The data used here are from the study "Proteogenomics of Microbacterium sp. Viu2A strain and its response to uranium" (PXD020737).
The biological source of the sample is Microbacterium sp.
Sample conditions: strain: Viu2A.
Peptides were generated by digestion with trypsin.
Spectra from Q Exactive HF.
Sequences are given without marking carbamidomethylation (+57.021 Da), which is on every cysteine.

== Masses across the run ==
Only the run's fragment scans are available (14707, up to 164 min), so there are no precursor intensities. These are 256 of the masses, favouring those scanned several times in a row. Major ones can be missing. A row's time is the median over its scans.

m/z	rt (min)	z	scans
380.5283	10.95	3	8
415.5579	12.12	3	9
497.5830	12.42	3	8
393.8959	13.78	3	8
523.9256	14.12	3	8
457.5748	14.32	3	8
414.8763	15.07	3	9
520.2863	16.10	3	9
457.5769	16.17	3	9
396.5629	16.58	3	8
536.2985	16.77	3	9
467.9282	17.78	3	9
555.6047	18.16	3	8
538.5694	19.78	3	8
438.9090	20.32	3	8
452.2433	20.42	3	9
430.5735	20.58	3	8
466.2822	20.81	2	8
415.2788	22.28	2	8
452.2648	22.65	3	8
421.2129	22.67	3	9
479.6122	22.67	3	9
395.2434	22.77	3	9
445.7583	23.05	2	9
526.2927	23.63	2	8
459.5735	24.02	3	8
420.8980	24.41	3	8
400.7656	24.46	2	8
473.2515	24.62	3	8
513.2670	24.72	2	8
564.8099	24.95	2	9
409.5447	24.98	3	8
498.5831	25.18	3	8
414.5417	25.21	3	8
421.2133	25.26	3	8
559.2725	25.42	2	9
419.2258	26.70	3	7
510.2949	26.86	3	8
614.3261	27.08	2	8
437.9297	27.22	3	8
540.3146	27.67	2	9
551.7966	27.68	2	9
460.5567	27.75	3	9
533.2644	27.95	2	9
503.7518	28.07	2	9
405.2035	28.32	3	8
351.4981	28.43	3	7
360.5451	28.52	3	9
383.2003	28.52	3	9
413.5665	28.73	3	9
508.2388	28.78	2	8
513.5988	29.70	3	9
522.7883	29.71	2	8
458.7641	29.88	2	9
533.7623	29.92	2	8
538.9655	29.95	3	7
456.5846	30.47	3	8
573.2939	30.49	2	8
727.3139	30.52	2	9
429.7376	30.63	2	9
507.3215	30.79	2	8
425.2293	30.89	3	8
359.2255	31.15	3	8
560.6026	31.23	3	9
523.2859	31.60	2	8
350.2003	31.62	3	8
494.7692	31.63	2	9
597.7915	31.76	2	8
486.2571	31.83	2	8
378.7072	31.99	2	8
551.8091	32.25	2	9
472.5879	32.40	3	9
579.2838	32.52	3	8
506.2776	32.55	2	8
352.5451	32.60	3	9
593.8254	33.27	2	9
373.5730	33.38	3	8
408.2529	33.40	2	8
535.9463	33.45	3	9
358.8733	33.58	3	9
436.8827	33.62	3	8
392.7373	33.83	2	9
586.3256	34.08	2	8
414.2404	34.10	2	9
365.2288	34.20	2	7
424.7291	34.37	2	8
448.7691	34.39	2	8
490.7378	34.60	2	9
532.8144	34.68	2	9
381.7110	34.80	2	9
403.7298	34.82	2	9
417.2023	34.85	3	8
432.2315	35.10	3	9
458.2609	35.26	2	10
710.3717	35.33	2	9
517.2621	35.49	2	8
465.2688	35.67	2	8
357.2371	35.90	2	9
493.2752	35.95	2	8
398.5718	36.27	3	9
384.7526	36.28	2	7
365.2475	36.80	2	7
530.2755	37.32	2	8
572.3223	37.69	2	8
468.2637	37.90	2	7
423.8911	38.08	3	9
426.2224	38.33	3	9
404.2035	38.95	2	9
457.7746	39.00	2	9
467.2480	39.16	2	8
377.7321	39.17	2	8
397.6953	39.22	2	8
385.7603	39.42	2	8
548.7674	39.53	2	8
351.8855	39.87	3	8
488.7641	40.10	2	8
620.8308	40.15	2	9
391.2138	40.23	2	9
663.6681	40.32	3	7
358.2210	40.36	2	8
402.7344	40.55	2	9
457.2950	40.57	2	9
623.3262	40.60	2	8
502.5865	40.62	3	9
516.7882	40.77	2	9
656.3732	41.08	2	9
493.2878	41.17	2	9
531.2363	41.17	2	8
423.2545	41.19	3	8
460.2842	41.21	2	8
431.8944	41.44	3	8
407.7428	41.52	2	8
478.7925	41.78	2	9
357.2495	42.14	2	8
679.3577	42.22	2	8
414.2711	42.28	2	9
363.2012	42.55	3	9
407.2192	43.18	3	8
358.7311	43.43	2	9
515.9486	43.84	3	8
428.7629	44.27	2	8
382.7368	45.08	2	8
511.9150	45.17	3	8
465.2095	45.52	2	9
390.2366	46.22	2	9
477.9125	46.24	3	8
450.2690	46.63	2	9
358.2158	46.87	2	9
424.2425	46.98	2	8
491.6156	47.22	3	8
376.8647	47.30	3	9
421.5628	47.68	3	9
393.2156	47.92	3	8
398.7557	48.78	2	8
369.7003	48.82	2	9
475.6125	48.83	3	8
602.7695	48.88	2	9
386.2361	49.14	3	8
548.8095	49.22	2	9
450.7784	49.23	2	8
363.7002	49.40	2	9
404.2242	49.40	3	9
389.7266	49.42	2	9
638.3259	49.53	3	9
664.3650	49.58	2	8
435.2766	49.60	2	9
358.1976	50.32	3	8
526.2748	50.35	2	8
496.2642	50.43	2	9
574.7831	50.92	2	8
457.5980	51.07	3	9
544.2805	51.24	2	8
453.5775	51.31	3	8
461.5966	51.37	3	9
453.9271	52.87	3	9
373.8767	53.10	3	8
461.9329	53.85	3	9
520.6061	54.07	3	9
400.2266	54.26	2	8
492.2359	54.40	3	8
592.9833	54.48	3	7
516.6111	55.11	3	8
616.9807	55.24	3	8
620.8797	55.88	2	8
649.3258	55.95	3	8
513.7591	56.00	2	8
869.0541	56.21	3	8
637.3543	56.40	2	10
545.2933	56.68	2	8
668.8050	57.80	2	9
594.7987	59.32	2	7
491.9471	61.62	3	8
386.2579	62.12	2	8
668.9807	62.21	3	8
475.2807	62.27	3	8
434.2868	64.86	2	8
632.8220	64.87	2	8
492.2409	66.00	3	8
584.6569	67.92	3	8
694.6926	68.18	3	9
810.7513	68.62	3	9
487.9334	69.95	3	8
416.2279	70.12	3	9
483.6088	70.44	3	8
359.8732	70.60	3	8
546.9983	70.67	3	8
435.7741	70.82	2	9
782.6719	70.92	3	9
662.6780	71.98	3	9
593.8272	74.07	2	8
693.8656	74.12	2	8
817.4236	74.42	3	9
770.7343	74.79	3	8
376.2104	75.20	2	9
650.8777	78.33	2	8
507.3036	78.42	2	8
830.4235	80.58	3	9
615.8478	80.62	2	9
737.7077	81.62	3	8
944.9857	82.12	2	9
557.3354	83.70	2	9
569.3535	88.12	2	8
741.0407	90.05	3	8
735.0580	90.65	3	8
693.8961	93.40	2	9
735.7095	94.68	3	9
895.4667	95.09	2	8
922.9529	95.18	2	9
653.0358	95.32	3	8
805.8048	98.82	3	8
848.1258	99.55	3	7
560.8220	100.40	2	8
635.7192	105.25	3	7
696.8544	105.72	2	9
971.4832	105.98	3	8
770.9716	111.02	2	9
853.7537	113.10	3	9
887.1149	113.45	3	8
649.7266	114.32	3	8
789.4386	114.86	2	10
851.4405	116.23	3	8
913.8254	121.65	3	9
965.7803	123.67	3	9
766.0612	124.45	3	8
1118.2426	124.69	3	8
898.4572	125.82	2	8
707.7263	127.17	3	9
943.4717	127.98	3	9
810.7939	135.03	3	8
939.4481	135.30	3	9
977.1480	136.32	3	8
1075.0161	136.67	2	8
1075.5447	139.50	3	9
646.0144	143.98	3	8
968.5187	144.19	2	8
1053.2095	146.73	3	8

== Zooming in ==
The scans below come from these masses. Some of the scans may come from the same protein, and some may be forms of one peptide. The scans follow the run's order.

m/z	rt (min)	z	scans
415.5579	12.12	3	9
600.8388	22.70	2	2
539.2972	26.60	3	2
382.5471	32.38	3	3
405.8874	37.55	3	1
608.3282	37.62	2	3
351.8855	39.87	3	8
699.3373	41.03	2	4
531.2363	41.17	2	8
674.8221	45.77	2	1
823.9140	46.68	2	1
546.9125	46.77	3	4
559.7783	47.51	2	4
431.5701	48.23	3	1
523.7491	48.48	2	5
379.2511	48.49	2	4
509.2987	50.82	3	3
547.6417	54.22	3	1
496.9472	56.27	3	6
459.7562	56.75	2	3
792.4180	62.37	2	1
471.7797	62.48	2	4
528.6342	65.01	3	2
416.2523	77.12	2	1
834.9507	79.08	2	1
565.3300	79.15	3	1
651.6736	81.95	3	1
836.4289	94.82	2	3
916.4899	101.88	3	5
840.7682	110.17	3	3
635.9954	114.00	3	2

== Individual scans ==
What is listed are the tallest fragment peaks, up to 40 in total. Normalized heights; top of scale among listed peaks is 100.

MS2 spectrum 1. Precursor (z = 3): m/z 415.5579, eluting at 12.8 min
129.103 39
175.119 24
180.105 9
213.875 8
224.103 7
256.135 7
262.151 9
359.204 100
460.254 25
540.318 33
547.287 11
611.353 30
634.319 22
Peaks accounted for: 175.119: y_1 +R | 262.151: y_2 +S | 359.204: y_3 +P | 180.105: y_3^2 | 460.254: y_4 +T | 547.287: y_5 +S | 634.319: y_6 +S | 540.318: b_6 | 611.353: b_7 +A
Likeliest peptide: KPGSIGASSTPSR
Certainty: 0.99
Source protein: Large ribosomal subunit protein uL3 (rplC, A0AAJ5V914, Microbacterium maritypicum)

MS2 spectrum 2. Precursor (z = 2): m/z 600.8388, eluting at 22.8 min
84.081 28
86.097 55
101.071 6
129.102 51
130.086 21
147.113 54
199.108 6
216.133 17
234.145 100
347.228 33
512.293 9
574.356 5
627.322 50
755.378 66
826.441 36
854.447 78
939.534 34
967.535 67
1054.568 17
Peaks accounted for: 147.113: y_1 +K | 234.145: y_2 +S | 347.228: y_3 +L | 574.356: y_5 +QV | 512.293: b_4 | 627.322: b_5 +D | 755.378: b_6 +Q | 854.447: b_7 +V | 967.535: b_8 +L | 1054.568: b_9 +S | 129.102: y_1-18 | 130.086: y_1-17 | 216.133: y_2-18 | 939.534: a_8 | 84.081: imm K-17 | 86.097: imm L/I | 101.071: imm Q
Likeliest peptide: RLNQDQVLSK
Certainty: 0.99
Source protein: 50S ribosomal protein L35 (rpmI, A0ACD4BA93, Microbacterium maritypicum)

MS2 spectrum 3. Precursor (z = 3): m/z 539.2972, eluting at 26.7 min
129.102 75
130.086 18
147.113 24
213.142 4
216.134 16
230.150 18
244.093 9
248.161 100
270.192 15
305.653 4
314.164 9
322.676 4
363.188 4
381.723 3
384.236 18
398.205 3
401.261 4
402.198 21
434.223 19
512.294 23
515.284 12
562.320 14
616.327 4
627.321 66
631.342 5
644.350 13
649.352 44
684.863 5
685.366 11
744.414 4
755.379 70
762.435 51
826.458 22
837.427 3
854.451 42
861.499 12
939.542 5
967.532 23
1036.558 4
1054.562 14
Against scan 2, the neutral mass is about 415.21 Da heavier. Recurring here: scan 2's b_4, b_5, b_6, b_7, b_8, b_9 and y_1. Shifted by that mass: that scan's y_2 to 649.352 (y_6 here), y_3 to 762.435 (y_7 here).
Peaks accounted for: 147.113: y_1 +K | 248.161: y_2 +T | 363.188: y_3 +D | 434.223: y_4 +A | 562.320: y_5 +K | 649.352: y_6 +S | 762.435: y_7 +L | 381.723: y_7^2 | 861.499: y_8 +V | 270.192: b_2 +RL | 384.236: b_3 +N | 512.294: b_4 +Q | 627.321: b_5 +D | 314.164: b_5^2 | 755.379: b_6 +Q | 854.451: b_7 +V | 967.532: b_8 +L | 1054.562: b_9 +S | 684.863: b_12^2 +KAD | 129.102: y_1-18 | 130.086: y_1-17 | 230.150: y_2-18 | 631.342: y_6-18 | 305.653: b_5-17^2 | 837.427: b_7-17 | 1036.558: b_9-18 | 826.458: a_7 | 939.542: a_8 | 216.134: internal SK | 244.093: internal QD | 402.198: internal SKAD
Likeliest peptide: RLNQDQVLSKADTK
Certainty: 0.99
Source protein: 50S ribosomal protein L35 (rpmI, A0ACD4BA93, Microbacterium maritypicum)

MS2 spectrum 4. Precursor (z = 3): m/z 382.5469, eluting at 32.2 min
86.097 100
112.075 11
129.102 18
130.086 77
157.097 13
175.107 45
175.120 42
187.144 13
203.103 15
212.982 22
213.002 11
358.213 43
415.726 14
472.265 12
Peaks accounted for: 175.120: y_1 +R | 358.213: y_6^2 | 415.726: y_7^2 +D | 472.265: y_8^2 +L | 203.103: b_2 +TT | 175.107: a_2 | 129.102: internal GV-28 | 157.097: internal GV | 86.097: imm L/I
Likeliest peptide: TTLDGVEVRR
Certainty: 0.90
Source protein: Phenylacetic acid degradation protein (paaE, A0A4Y4B7K5, Microbacterium maritypicum)

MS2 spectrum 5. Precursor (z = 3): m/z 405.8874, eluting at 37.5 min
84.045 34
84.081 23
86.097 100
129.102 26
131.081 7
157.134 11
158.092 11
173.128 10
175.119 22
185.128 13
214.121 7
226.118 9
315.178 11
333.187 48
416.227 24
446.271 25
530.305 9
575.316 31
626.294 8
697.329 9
Peaks accounted for: 175.119: y_1 +R | 333.187: y_3 +SA | 446.271: y_4 +I | 575.316: y_5 +E | 315.178: b_2 +KW | 158.092: b_2^2 | 416.227: b_3 +T | 226.118: internal PQ | 84.045: imm E-18 | 84.081: imm K-17 | 86.097: imm L/I
Likeliest peptide: KWTPQEISAR
Certainty: 0.99
Source protein: Molecular chaperone DnaK (dnaK, A0ACD4B5A9, Microbacterium maritypicum)

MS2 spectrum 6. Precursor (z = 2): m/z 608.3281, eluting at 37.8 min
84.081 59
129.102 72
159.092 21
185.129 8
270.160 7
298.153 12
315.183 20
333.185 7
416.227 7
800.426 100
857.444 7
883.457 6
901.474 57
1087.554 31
The same neutral mass as scan 5, at another charge and at about the same time. The peaks in common include that scan's b_2, b_3 and y_3.
Peaks accounted for: 333.185: y_3 +SAR | 800.426: y_7 | 901.474: y_8 +T | 1087.554: y_9 +W | 315.183: b_2 +KW | 416.227: b_3 +T | 883.457: b_7 | 298.153: b_2-17 | 84.081: imm K-17 | 159.092: imm W
Likeliest peptide: KWTPQEISAR
Certainty: 0.90
Source protein: Molecular chaperone DnaK (dnaK, A0ACD4B5A9, Microbacterium maritypicum)

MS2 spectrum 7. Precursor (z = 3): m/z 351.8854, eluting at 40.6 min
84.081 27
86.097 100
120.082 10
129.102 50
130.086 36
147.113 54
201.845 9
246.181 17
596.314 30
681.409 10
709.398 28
Peaks accounted for: 147.113: y_1 +K | 129.102: y_1-18 | 130.086: y_1-17 | 84.081: imm K-17 | 86.097: imm L/I
Likeliest peptide: KRPLVPDTK
Certainty: 0.60
Source protein: Membrane protein (NS220_01280, A0A147F141, Microbacterium testaceum), if the peptide is right

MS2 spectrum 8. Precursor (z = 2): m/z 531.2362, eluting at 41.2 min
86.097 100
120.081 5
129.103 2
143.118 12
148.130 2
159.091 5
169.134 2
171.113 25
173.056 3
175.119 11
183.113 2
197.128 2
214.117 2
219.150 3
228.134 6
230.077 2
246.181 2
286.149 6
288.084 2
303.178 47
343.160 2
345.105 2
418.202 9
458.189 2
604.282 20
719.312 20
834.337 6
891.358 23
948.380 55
Peaks accounted for: 175.119: y_1 +R | 303.178: y_2 +Q | 418.202: y_3 +D | 604.282: y_4 +W | 719.312: y_5 +D | 834.337: y_6 +D | 891.358: y_7 +G | 948.380: y_8 +G | 171.113: b_2 +LG | 228.134: b_3 +G | 343.160: b_4 +D | 458.189: b_5 +D | 286.149: y_2-17 | 143.118: a_2 | 173.056: internal GD | 230.077: internal GGD | 288.084: internal GDD | 345.105: internal GGDD | 86.097: imm L/I | 159.091: imm W
Likeliest peptide: LGGDDWDQR
Certainty: 0.99
Source protein: Molecular chaperone DnaK (dnaK, A0ACD4B5A9, Microbacterium maritypicum)

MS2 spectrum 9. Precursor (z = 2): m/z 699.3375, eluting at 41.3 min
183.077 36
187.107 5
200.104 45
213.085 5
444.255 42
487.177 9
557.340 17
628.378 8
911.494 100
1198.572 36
Peaks accounted for: 444.255: y_4 | 557.340: y_5 +L | 628.378: y_6 +A | 911.494: y_9 +PDA | 1198.572: y_12 +DGD | 200.104: b_2 +AQ | 487.177: b_5 +DGD | 183.077: b_2-17
Likeliest peptide: AQDGDPDAALPTAR
Certainty: 0.90
Source protein: Thymidine phosphorylase (NMQ05_06255, A0ACD4B9M8, Microbacterium maritypicum)

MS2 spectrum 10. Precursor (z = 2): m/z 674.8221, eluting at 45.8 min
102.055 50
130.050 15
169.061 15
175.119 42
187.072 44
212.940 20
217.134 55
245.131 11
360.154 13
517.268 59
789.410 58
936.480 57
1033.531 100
Peaks accounted for: 175.119: y_1 +R | 789.410: y_6 | 936.480: y_7 +F | 1033.531: y_8 +P | 517.268: y_8^2 | 187.072: b_2 +EG | 169.061: b_2-18 | 102.055: a_1 | 217.134: internal PF-28 | 245.131: internal PF | 360.154: internal PFD
Likeliest peptide: EGEPFDEELKR
Certainty: 0.99
Source protein: ABC transporter substrate-binding protein (F6W70_13110, A0AAD3X151, Microbacterium maritypicum)

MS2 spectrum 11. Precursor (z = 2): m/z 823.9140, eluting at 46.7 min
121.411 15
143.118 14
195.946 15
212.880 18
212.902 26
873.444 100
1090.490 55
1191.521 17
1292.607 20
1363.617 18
Peaks accounted for: 873.444: y_8 | 1090.490: y_10 +GC | 1191.521: y_11 +T | 1292.607: y_12 +T | 1363.617: y_13 +A | 143.118: a_2
Likeliest peptide: GIIATTGCPSGEVQTR
Certainty: 0.80
Also possible: GLIATTGCPSGEVQTR - 0.10
I/L variants: identical fragment masses.
Source protein: DNA polymerase III subunit alpha (MLI01_10690, A0A4Y4B7F9, Microbacterium maritypicum)

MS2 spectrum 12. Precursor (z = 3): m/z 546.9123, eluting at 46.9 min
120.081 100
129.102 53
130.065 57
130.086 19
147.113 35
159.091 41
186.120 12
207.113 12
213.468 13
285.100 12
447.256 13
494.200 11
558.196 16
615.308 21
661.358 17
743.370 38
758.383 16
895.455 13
Peaks accounted for: 147.113: y_1 +K | 447.256: y_4 +DGK | 661.358: y_6 +DV | 895.455: y_8 +SF | 285.100: b_2 +HM[Oxidation] | 558.196: b_5 +GTD | 129.102: y_1-18 | 130.086: y_1-17 | 494.200: b_5-64 | 120.081: imm F | 159.091: imm W
Likeliest peptide: HM[Oxidation]GTDWSFDVDGKK
Certainty: 0.90
Source protein: Molecular chaperone DnaK (dnaK, A0ACD4B5A9, Microbacterium maritypicum)

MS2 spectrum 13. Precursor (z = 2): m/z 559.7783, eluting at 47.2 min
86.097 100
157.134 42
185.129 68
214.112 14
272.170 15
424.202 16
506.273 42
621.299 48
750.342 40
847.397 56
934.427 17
Peaks accounted for: 272.170: y_2 +PR | 506.273: y_4 +YA | 621.299: y_5 +D | 750.342: y_6 +E | 424.202: y_7^2 +P | 934.427: y_8 +S | 185.129: b_2 +IA | 157.134: a_2 | 86.097: imm L/I
Likeliest peptide: IASPEDYAPR
Certainty: 0.99
Source protein: Ornithine carbamoyltransferase (argF, A0ACD4B9J5, Microbacterium maritypicum)

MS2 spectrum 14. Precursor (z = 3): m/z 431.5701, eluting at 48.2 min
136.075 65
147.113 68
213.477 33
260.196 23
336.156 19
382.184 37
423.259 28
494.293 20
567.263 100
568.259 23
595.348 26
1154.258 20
Peaks accounted for: 147.113: y_1 +K | 260.196: y_2 +L | 423.259: y_3 +Y | 494.293: y_4 +A | 595.348: y_5 +T | 382.184: b_4-18 | 567.263: b_6-18 | 336.156: internal TAY | 136.075: imm Y
Likeliest peptide: EGGRQGLTAYLK
Certainty: 0.90
Source protein: Aldehyde dehydrogenase family protein (NMQ05_07535, A0ACD4BA85, Microbacterium maritypicum)

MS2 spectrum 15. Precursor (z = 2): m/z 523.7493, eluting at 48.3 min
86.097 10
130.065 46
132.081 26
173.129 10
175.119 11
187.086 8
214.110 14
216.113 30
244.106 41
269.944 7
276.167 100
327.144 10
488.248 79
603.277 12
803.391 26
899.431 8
Peaks accounted for: 175.119: y_1 +R | 276.167: y_2 +T | 488.248: y_4 +PD | 603.277: y_5 +D | 803.391: y_7 +TV | 244.106: b_2 +GW | 327.144: b_3-18 | 216.113: a_2
Likeliest peptide: GWTVDPDTR
Certainty: 0.99
Source protein: Hemagglutinin (PWF71_10790, A0AAJ5SJY6, Microbacterium maritypicum)

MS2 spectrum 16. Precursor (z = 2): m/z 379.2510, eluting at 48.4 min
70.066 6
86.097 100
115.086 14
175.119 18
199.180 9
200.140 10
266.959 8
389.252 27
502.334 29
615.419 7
Peaks accounted for: 175.119: y_1 +R | 389.252: y_3 +TI | 502.334: y_4 +I | 615.419: y_5 +I | 115.086: a_2 | 86.097: imm L/I
Likeliest peptide: AAIITIR
Certainty: 0.99
Source protein: Peptide chain release factor 2 (prfB, A0ACD4BA32, Microbacterium maritypicum)

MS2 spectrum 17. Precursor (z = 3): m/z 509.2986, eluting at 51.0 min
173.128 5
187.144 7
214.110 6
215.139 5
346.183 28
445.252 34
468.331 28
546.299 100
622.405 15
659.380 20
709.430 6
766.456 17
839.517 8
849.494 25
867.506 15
Peaks accounted for: 346.183: y_3 +NGR | 445.252: y_4 +V | 546.299: y_5 +T | 659.380: y_6 +I | 468.331: b_4 | 622.405: b_6 +PG | 709.430: b_7 +S | 766.456: b_8 +G | 867.506: b_9 +T | 849.494: b_9-18 | 187.144: internal TI-28 | 215.139: internal TI
Likeliest peptide: VRIVPGSGTITVNGR
Certainty: 0.65
Also possible: VRLVPGSGTITVNGR - 0.30
I/L variants: identical fragment masses.
Source protein: 30S ribosomal protein S9 (rpsI, A0ACD4B938, Microbacterium maritypicum)

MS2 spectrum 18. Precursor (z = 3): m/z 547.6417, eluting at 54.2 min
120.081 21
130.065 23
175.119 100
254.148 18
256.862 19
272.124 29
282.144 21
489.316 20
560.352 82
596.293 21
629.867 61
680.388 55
Peaks accounted for: 175.119: y_1 +R | 489.316: y_4 +SVK | 560.352: y_5 +A | 629.867: y_11^2 | 680.388: y_12^2 +T | 282.144: b_3 +[Gln->pyro-Glu]-QAV | 596.293: b_6 +TNV | 254.148: a_3
Likeliest peptide: [Gln->pyro-Glu]-QAVTNVDRTIASVKR
Certainty: 0.90
Source protein: Molecular chaperone DnaK (dnaK, A0ACD4B5A9, Microbacterium maritypicum)

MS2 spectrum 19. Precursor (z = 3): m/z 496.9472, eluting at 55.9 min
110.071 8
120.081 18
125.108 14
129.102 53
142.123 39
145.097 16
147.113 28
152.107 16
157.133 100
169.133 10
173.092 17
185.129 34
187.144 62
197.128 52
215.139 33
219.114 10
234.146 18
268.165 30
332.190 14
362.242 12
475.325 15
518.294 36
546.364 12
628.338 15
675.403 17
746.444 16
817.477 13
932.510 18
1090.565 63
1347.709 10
Peaks accounted for: 147.113: y_1 +K | 234.146: y_2 +S | 362.242: y_3 +K | 475.325: y_4 +L | 546.364: y_5 +A | 675.403: y_6 +E | 746.444: y_7 +A | 817.477: y_8 +A | 932.510: y_9 +D | 1090.565: y_11 +GT | 215.139: b_2 +LT | 628.338: b_13^2 | 129.102: y_1-18 | 197.128: b_2-18 | 268.165: b_3-18 | 187.144: a_2 | 145.097: internal TA-28 | 157.133: internal AI-28 | 173.092: internal TA | 185.129: internal AI
Likeliest peptide: LTAIGTDAAEALKSK
Certainty: 0.99
Source protein: Transaldolase (tal, A0ACD4BAX5, Microbacterium maritypicum)

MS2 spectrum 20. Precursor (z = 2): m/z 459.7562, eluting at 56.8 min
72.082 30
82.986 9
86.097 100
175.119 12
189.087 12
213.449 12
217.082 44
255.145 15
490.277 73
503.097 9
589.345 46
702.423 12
Peaks accounted for: 175.119: y_1 +R | 490.277: y_4 +FAP | 589.345: y_5 +V | 702.423: y_6 +I | 217.082: b_2 +TD | 255.145: y_2-17 | 189.087: a_2 | 72.082: imm V | 86.097: imm L/I
Likeliest peptide: TDIVFAPR
Certainty: 0.99
Source protein: L-serine dehydratase (PWF71_03410, A0AAJ5VCH3, Microbacterium maritypicum)

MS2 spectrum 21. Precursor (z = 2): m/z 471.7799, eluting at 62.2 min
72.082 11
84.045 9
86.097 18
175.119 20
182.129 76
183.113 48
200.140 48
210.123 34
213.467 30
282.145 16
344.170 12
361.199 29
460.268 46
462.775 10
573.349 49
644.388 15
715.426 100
Peaks accounted for: 175.119: y_1 +R | 361.199: y_2 +W | 460.268: y_3 +V | 573.349: y_4 +I | 644.388: y_5 +A | 715.426: y_6 +A | 344.170: y_2-17 | 210.123: b_2-18 | 282.145: b_3-17 | 200.140: a_2 | 462.775: prec-18^2 | 72.082: imm V | 84.045: imm Q-17 | 86.097: imm L/I
Likeliest peptide: QVAAIVWR
Certainty: 0.99
Source protein: Ornithine carbamoyltransferase (argF, A0ACD4B9J5, Microbacterium maritypicum)

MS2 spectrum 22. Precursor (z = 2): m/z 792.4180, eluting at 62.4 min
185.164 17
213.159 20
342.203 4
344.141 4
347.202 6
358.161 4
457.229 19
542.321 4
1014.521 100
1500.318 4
Peaks accounted for: 347.202: y_3 +TAR | 1014.521: y_10 | 213.159: b_2 +LV | 342.203: b_3 +E | 457.229: b_4 +D | 185.164: a_2 | 358.161: internal EDI
Likeliest peptide: LVEDIPATSPVDTAR
Certainty: 0.90
Source protein: Formimidoylglutamase (MLI01_06070, A0A4Y4B4U7, Microbacterium maritypicum)

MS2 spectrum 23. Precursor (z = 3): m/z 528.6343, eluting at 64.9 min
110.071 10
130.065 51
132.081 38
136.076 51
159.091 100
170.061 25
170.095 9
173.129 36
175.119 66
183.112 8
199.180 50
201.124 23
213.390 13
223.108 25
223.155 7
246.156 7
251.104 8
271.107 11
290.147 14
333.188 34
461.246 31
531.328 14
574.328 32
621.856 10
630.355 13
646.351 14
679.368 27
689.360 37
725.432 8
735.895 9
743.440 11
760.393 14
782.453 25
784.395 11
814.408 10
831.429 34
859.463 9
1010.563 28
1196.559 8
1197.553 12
Peaks accounted for: 175.119: y_1 +R | 246.156: y_2 +A | 333.188: y_3 +S | 461.246: y_4 +Q | 574.328: y_5 +L | 689.360: y_6 +D | 859.463: y_8 +GL | 621.856: y_11^2 +RVQ | 679.368: y_12^2 +D | 725.432: b_6 | 782.453: b_7 +G | 1010.563: b_9 +LD | 199.180: a_2
Likeliest peptide: LLDRVQGLDLQSAR
Certainty: 0.99
Source protein: Tetratricopeptide repeat protein (F6W70_07775, A0AAD4A074, Microbacterium maritypicum)

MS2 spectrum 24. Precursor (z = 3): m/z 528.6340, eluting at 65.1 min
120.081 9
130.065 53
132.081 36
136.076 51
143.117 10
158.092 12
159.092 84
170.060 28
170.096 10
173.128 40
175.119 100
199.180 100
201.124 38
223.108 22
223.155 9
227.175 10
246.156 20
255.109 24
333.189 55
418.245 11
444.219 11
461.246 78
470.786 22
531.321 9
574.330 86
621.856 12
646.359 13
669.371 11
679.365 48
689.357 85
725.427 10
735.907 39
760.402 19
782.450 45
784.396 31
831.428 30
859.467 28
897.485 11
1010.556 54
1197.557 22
The same precursor as scan 23 and at about the same time. Shared peaks include scan 23's y_2, y_3, y_4, y_5, y_6, y_8, y_11^2 and y_12^2.
Peaks accounted for: 175.119: y_1 +R | 246.156: y_2 +A | 333.189: y_3 +S | 461.246: y_4 +Q | 574.330: y_5 +L | 689.357: y_6 +D | 859.467: y_8 +GL | 621.856: y_11^2 +RVQ | 679.365: y_12^2 +D | 735.907: y_13^2 +L | 227.175: b_2 +LL | 725.427: b_6 | 782.450: b_7 +G | 1010.556: b_9 +LD | 158.092: y_1-17 | 444.219: y_4-17 | 199.180: a_2
Likeliest peptide: LLDRVQGLDLQSAR
Certainty: 0.99
Source protein: Tetratricopeptide repeat protein (F6W70_07775, A0AAD4A074, Microbacterium maritypicum)

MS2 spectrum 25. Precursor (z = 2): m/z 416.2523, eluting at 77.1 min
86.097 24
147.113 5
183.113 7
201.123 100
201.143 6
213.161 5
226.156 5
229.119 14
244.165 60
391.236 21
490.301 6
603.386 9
Peaks accounted for: 147.113: y_1 +K | 244.165: y_2 +P | 391.236: y_3 +F | 490.301: y_4 +V | 603.386: y_5 +I | 229.119: b_2 +DI | 226.156: y_2-18 | 201.123: a_2 | 213.161: internal IV | 86.097: imm L/I
Likeliest peptide: DIIVFPK
Certainty: 0.99
Source protein: 2,5-diketo-D-gluconic acid reductase (MLI01_06650, A0A4Y4B5M7, Microbacterium maritypicum)

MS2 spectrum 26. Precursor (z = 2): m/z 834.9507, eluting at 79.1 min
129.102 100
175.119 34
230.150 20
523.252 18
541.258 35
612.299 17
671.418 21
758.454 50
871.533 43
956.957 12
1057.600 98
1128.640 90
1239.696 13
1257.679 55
Peaks accounted for: 175.119: y_1 +R | 671.418: y_6 | 758.454: y_7 +S | 871.533: y_8 +I | 1057.600: y_10 +GE | 1128.640: y_11 +A | 1257.679: y_12 +E | 541.258: b_5 | 612.299: b_6 +A | 523.252: b_5-18 | 230.150: internal TK
Likeliest peptide: [Gln->pyro-Glu]-QATKEAGEISGLNVLR
Certainty: 0.90
Source protein: Molecular chaperone DnaK (dnaK, A0ACD4B5A9, Microbacterium maritypicum)

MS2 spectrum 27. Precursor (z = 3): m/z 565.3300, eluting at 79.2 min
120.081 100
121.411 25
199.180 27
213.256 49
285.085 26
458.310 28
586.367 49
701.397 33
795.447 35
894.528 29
Peaks accounted for: 458.310: y_4 | 586.367: y_6 +GA | 701.397: y_7 +D | 795.447: b_6 | 894.528: b_7 +V | 199.180: a_2
Likeliest peptide: IIERPWVVDGAIVAR
Certainty: 0.90
Source protein: Dihydrolipoamide acetyltransferase component of pyruvate dehydrogenase complex (F6W70_14760, A0AAD3ZYM6, Microbacterium maritypicum)

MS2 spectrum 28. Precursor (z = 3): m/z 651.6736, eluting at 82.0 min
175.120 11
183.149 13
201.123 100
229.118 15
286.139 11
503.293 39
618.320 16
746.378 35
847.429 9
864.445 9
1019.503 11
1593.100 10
Peaks accounted for: 175.120: y_1 +R | 503.293: y_5 | 618.320: y_6 +D | 746.378: y_8 +GA | 847.429: y_9 +T | 1019.503: y_11 +TA | 229.118: b_2 +DL | 286.139: b_3 +G | 201.123: a_2
Likeliest peptide: DLGLDVHAITATGADGAVTR
Certainty: 0.90
Source protein: a variant or close relative of Dihydrolipoamide acetyltransferase component of pyruvate dehydrogenase complex (F6W70_14760, A0AAD3ZYM6, Microbacterium maritypicum)

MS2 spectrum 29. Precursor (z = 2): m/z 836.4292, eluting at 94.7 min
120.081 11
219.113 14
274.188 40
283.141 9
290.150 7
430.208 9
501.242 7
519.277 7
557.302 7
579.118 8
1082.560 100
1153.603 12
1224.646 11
Peaks accounted for: 274.188: y_2 +VR | 557.302: y_5 +APD | 1082.560: y_9 | 1153.603: y_10 +A | 1224.646: y_11 +A | 219.113: b_2 +FA | 290.150: b_3 +A | 430.208: b_5-18 | 501.242: b_6-18 | 120.081: imm F
Likeliest peptide: FAASAAAPWLEAPDVR
Certainty: 0.90
Source protein: phosphoserine transaminase (F6W70_04055, A0AAD3ZZJ2, Microbacterium maritypicum)

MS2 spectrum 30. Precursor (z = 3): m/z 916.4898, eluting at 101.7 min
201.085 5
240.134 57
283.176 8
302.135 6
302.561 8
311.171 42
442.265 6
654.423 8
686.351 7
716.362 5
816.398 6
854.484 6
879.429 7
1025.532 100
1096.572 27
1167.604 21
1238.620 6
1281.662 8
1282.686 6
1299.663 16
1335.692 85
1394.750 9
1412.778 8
Peaks accounted for: 686.351: y_6 | 1025.532: y_9 +PLE | 1096.572: y_10 +A | 1167.604: y_11 +A | 1238.620: y_12 +A | 1335.692: y_13 +P | 654.423: b_6 | 854.484: b_8 +EA | 1299.663: b_13 | 1412.778: b_14 +L | 1281.662: b_13-18 | 1394.750: b_14-18 | 240.134: internal PAA | 302.135: internal EAT | 311.171: internal PAAA | 442.265: internal KAEL
Likeliest peptide: VKAELIEATEAGSLPAAAPLEFSAAYK
Certainty: 0.90
Source protein: Polyribonucleotide nucleotidyltransferase (pnp, A0A4Y4B6L8, Microbacterium maritypicum)

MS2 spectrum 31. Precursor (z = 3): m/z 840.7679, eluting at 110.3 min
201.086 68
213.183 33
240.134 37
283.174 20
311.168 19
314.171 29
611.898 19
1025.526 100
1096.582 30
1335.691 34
Peaks accounted for: 1025.526: y_9 | 1335.691: y_13 | 201.086: b_2 +AE | 314.171: b_3 +L | 240.134: internal PAA | 311.168: internal PAAA
Likeliest peptide: AELIEATEAGSLPAAAPLEFSAAYK
Certainty: 0.60
Source protein: Polyribonucleotide nucleotidyltransferase (pnp, A0A4Y4B6L8, Microbacterium maritypicum), if the peptide is right

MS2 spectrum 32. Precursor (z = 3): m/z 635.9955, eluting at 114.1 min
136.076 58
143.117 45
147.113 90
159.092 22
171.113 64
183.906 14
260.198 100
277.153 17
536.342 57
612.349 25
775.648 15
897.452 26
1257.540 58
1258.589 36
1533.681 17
Peaks accounted for: 147.113: y_1 +K | 260.198: y_2 +I | 536.342: y_4 +YL | 171.113: b_2 +LG | 1533.681: b_13 | 143.117: a_2 | 277.153: internal YL | 136.076: imm Y | 159.092: imm W
Likeliest peptide: LGGDDWDQRLVDYLIK
Certainty: 0.90
Source protein: Molecular chaperone DnaK (dnaK, A0ACD4B5A9, Microbacterium maritypicum)

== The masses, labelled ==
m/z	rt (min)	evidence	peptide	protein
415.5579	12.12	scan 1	KPGSIGASSTPSR	rplC
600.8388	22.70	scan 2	RLNQDQVLSK	rpmI
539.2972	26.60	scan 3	RLNQDQVLSKADTK	rpmI
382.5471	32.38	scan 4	TTLDGVEVRR	paaE
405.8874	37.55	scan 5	KWTPQEISAR	dnaK
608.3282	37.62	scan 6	KWTPQEISAR	dnaK
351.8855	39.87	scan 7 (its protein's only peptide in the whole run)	KRPLVPDTK (uncertain)	Membrane protein (A0A147F141), if the peptide is right (rests on one peptide)
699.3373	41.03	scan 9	AQDGDPDAALPTAR	Thymidine phosphorylase (A0ACD4B9M8)
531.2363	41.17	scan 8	LGGDDWDQR	dnaK
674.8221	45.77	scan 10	EGEPFDEELKR	ABC transporter substrate-binding protein (A0AAD3X151)
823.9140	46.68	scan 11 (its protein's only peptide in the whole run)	GIIATTGCPSGEVQTR (I or L uncertain)	DNA polymerase III subunit alpha (A0A4Y4B7F9) (rests on one peptide)
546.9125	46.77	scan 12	HM[Oxidation]GTDWSFDVDGKK	dnaK
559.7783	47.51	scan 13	IASPEDYAPR	argF
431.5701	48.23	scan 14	EGGRQGLTAYLK	Aldehyde dehydrogenase family protein (A0ACD4BA85)
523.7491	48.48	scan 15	GWTVDPDTR	Hemagglutinin (A0AAJ5SJY6)
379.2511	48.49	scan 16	AAIITIR	prfB
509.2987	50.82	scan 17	VRIVPGSGTITVNGR (I or L uncertain)	rpsI
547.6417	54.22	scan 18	[Gln->pyro-Glu]-QAVTNVDRTIASVKR	dnaK
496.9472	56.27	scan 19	LTAIGTDAAEALKSK	tal
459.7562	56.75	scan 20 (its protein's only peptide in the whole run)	TDIVFAPR	L-serine dehydratase (A0AAJ5VCH3) (rests on one peptide)
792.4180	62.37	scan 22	LVEDIPATSPVDTAR	Formimidoylglutamase (A0A4Y4B4U7)
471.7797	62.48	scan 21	QVAAIVWR	argF
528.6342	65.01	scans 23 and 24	LLDRVQGLDLQSAR	Tetratricopeptide repeat protein (A0AAD4A074)
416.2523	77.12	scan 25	DIIVFPK	2,5-diketo-D-gluconic acid reductase (A0A4Y4B5M7)
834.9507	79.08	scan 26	[Gln->pyro-Glu]-QATKEAGEISGLNVLR	dnaK
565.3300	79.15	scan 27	IIERPWVVDGAIVAR	Dihydrolipoamide acetyltransferase component of pyruvate dehydrogenase complex (A0AAD3ZYM6)
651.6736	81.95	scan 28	DLGLDVHAITATGADGAVTR	a variant or close relative of Dihydrolipoamide acetyltransferase component of pyruvate dehydrogenase complex (A0AAD3ZYM6)
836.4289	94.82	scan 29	FAASAAAPWLEAPDVR	phosphoserine transaminase (A0AAD3ZZJ2)
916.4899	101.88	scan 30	VKAELIEATEAGSLPAAAPLEFSAAYK	pnp
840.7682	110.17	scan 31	AELIEATEAGSLPAAAPLEFSAAYK (uncertain)	pnp, if the peptide is right
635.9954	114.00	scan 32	LGGDDWDQRLVDYLIK	dnaK

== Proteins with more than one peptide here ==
- Scans 2 and 3: 2 peptides of 50S ribosomal protein L35 (rpmI, A0ACD4BA93, Microbacterium maritypicum). These scans cover residues 43-56 of its 64 residues.
- Scans 5, 6, 8, 12, 18, 26 and 32: 6 peptides of Molecular chaperone DnaK (dnaK, A0ACD4B5A9, Microbacterium maritypicum). These scans cover residues 57-94, 128-143 and 203-218 of its 621 residues.
- Scans 13 and 21: 2 peptides of Ornithine carbamoyltransferase (argF, A0ACD4B9J5, Microbacterium maritypicum). These scans cover residues 94-101 and 178-187 of its 309 residues.
- Scans 27 and 28: 2 peptides of Dihydrolipoamide acetyltransferase component of pyruvate dehydrogenase complex (F6W70_14760, A0AAD3ZYM6, Microbacterium maritypicum) or of its close relatives.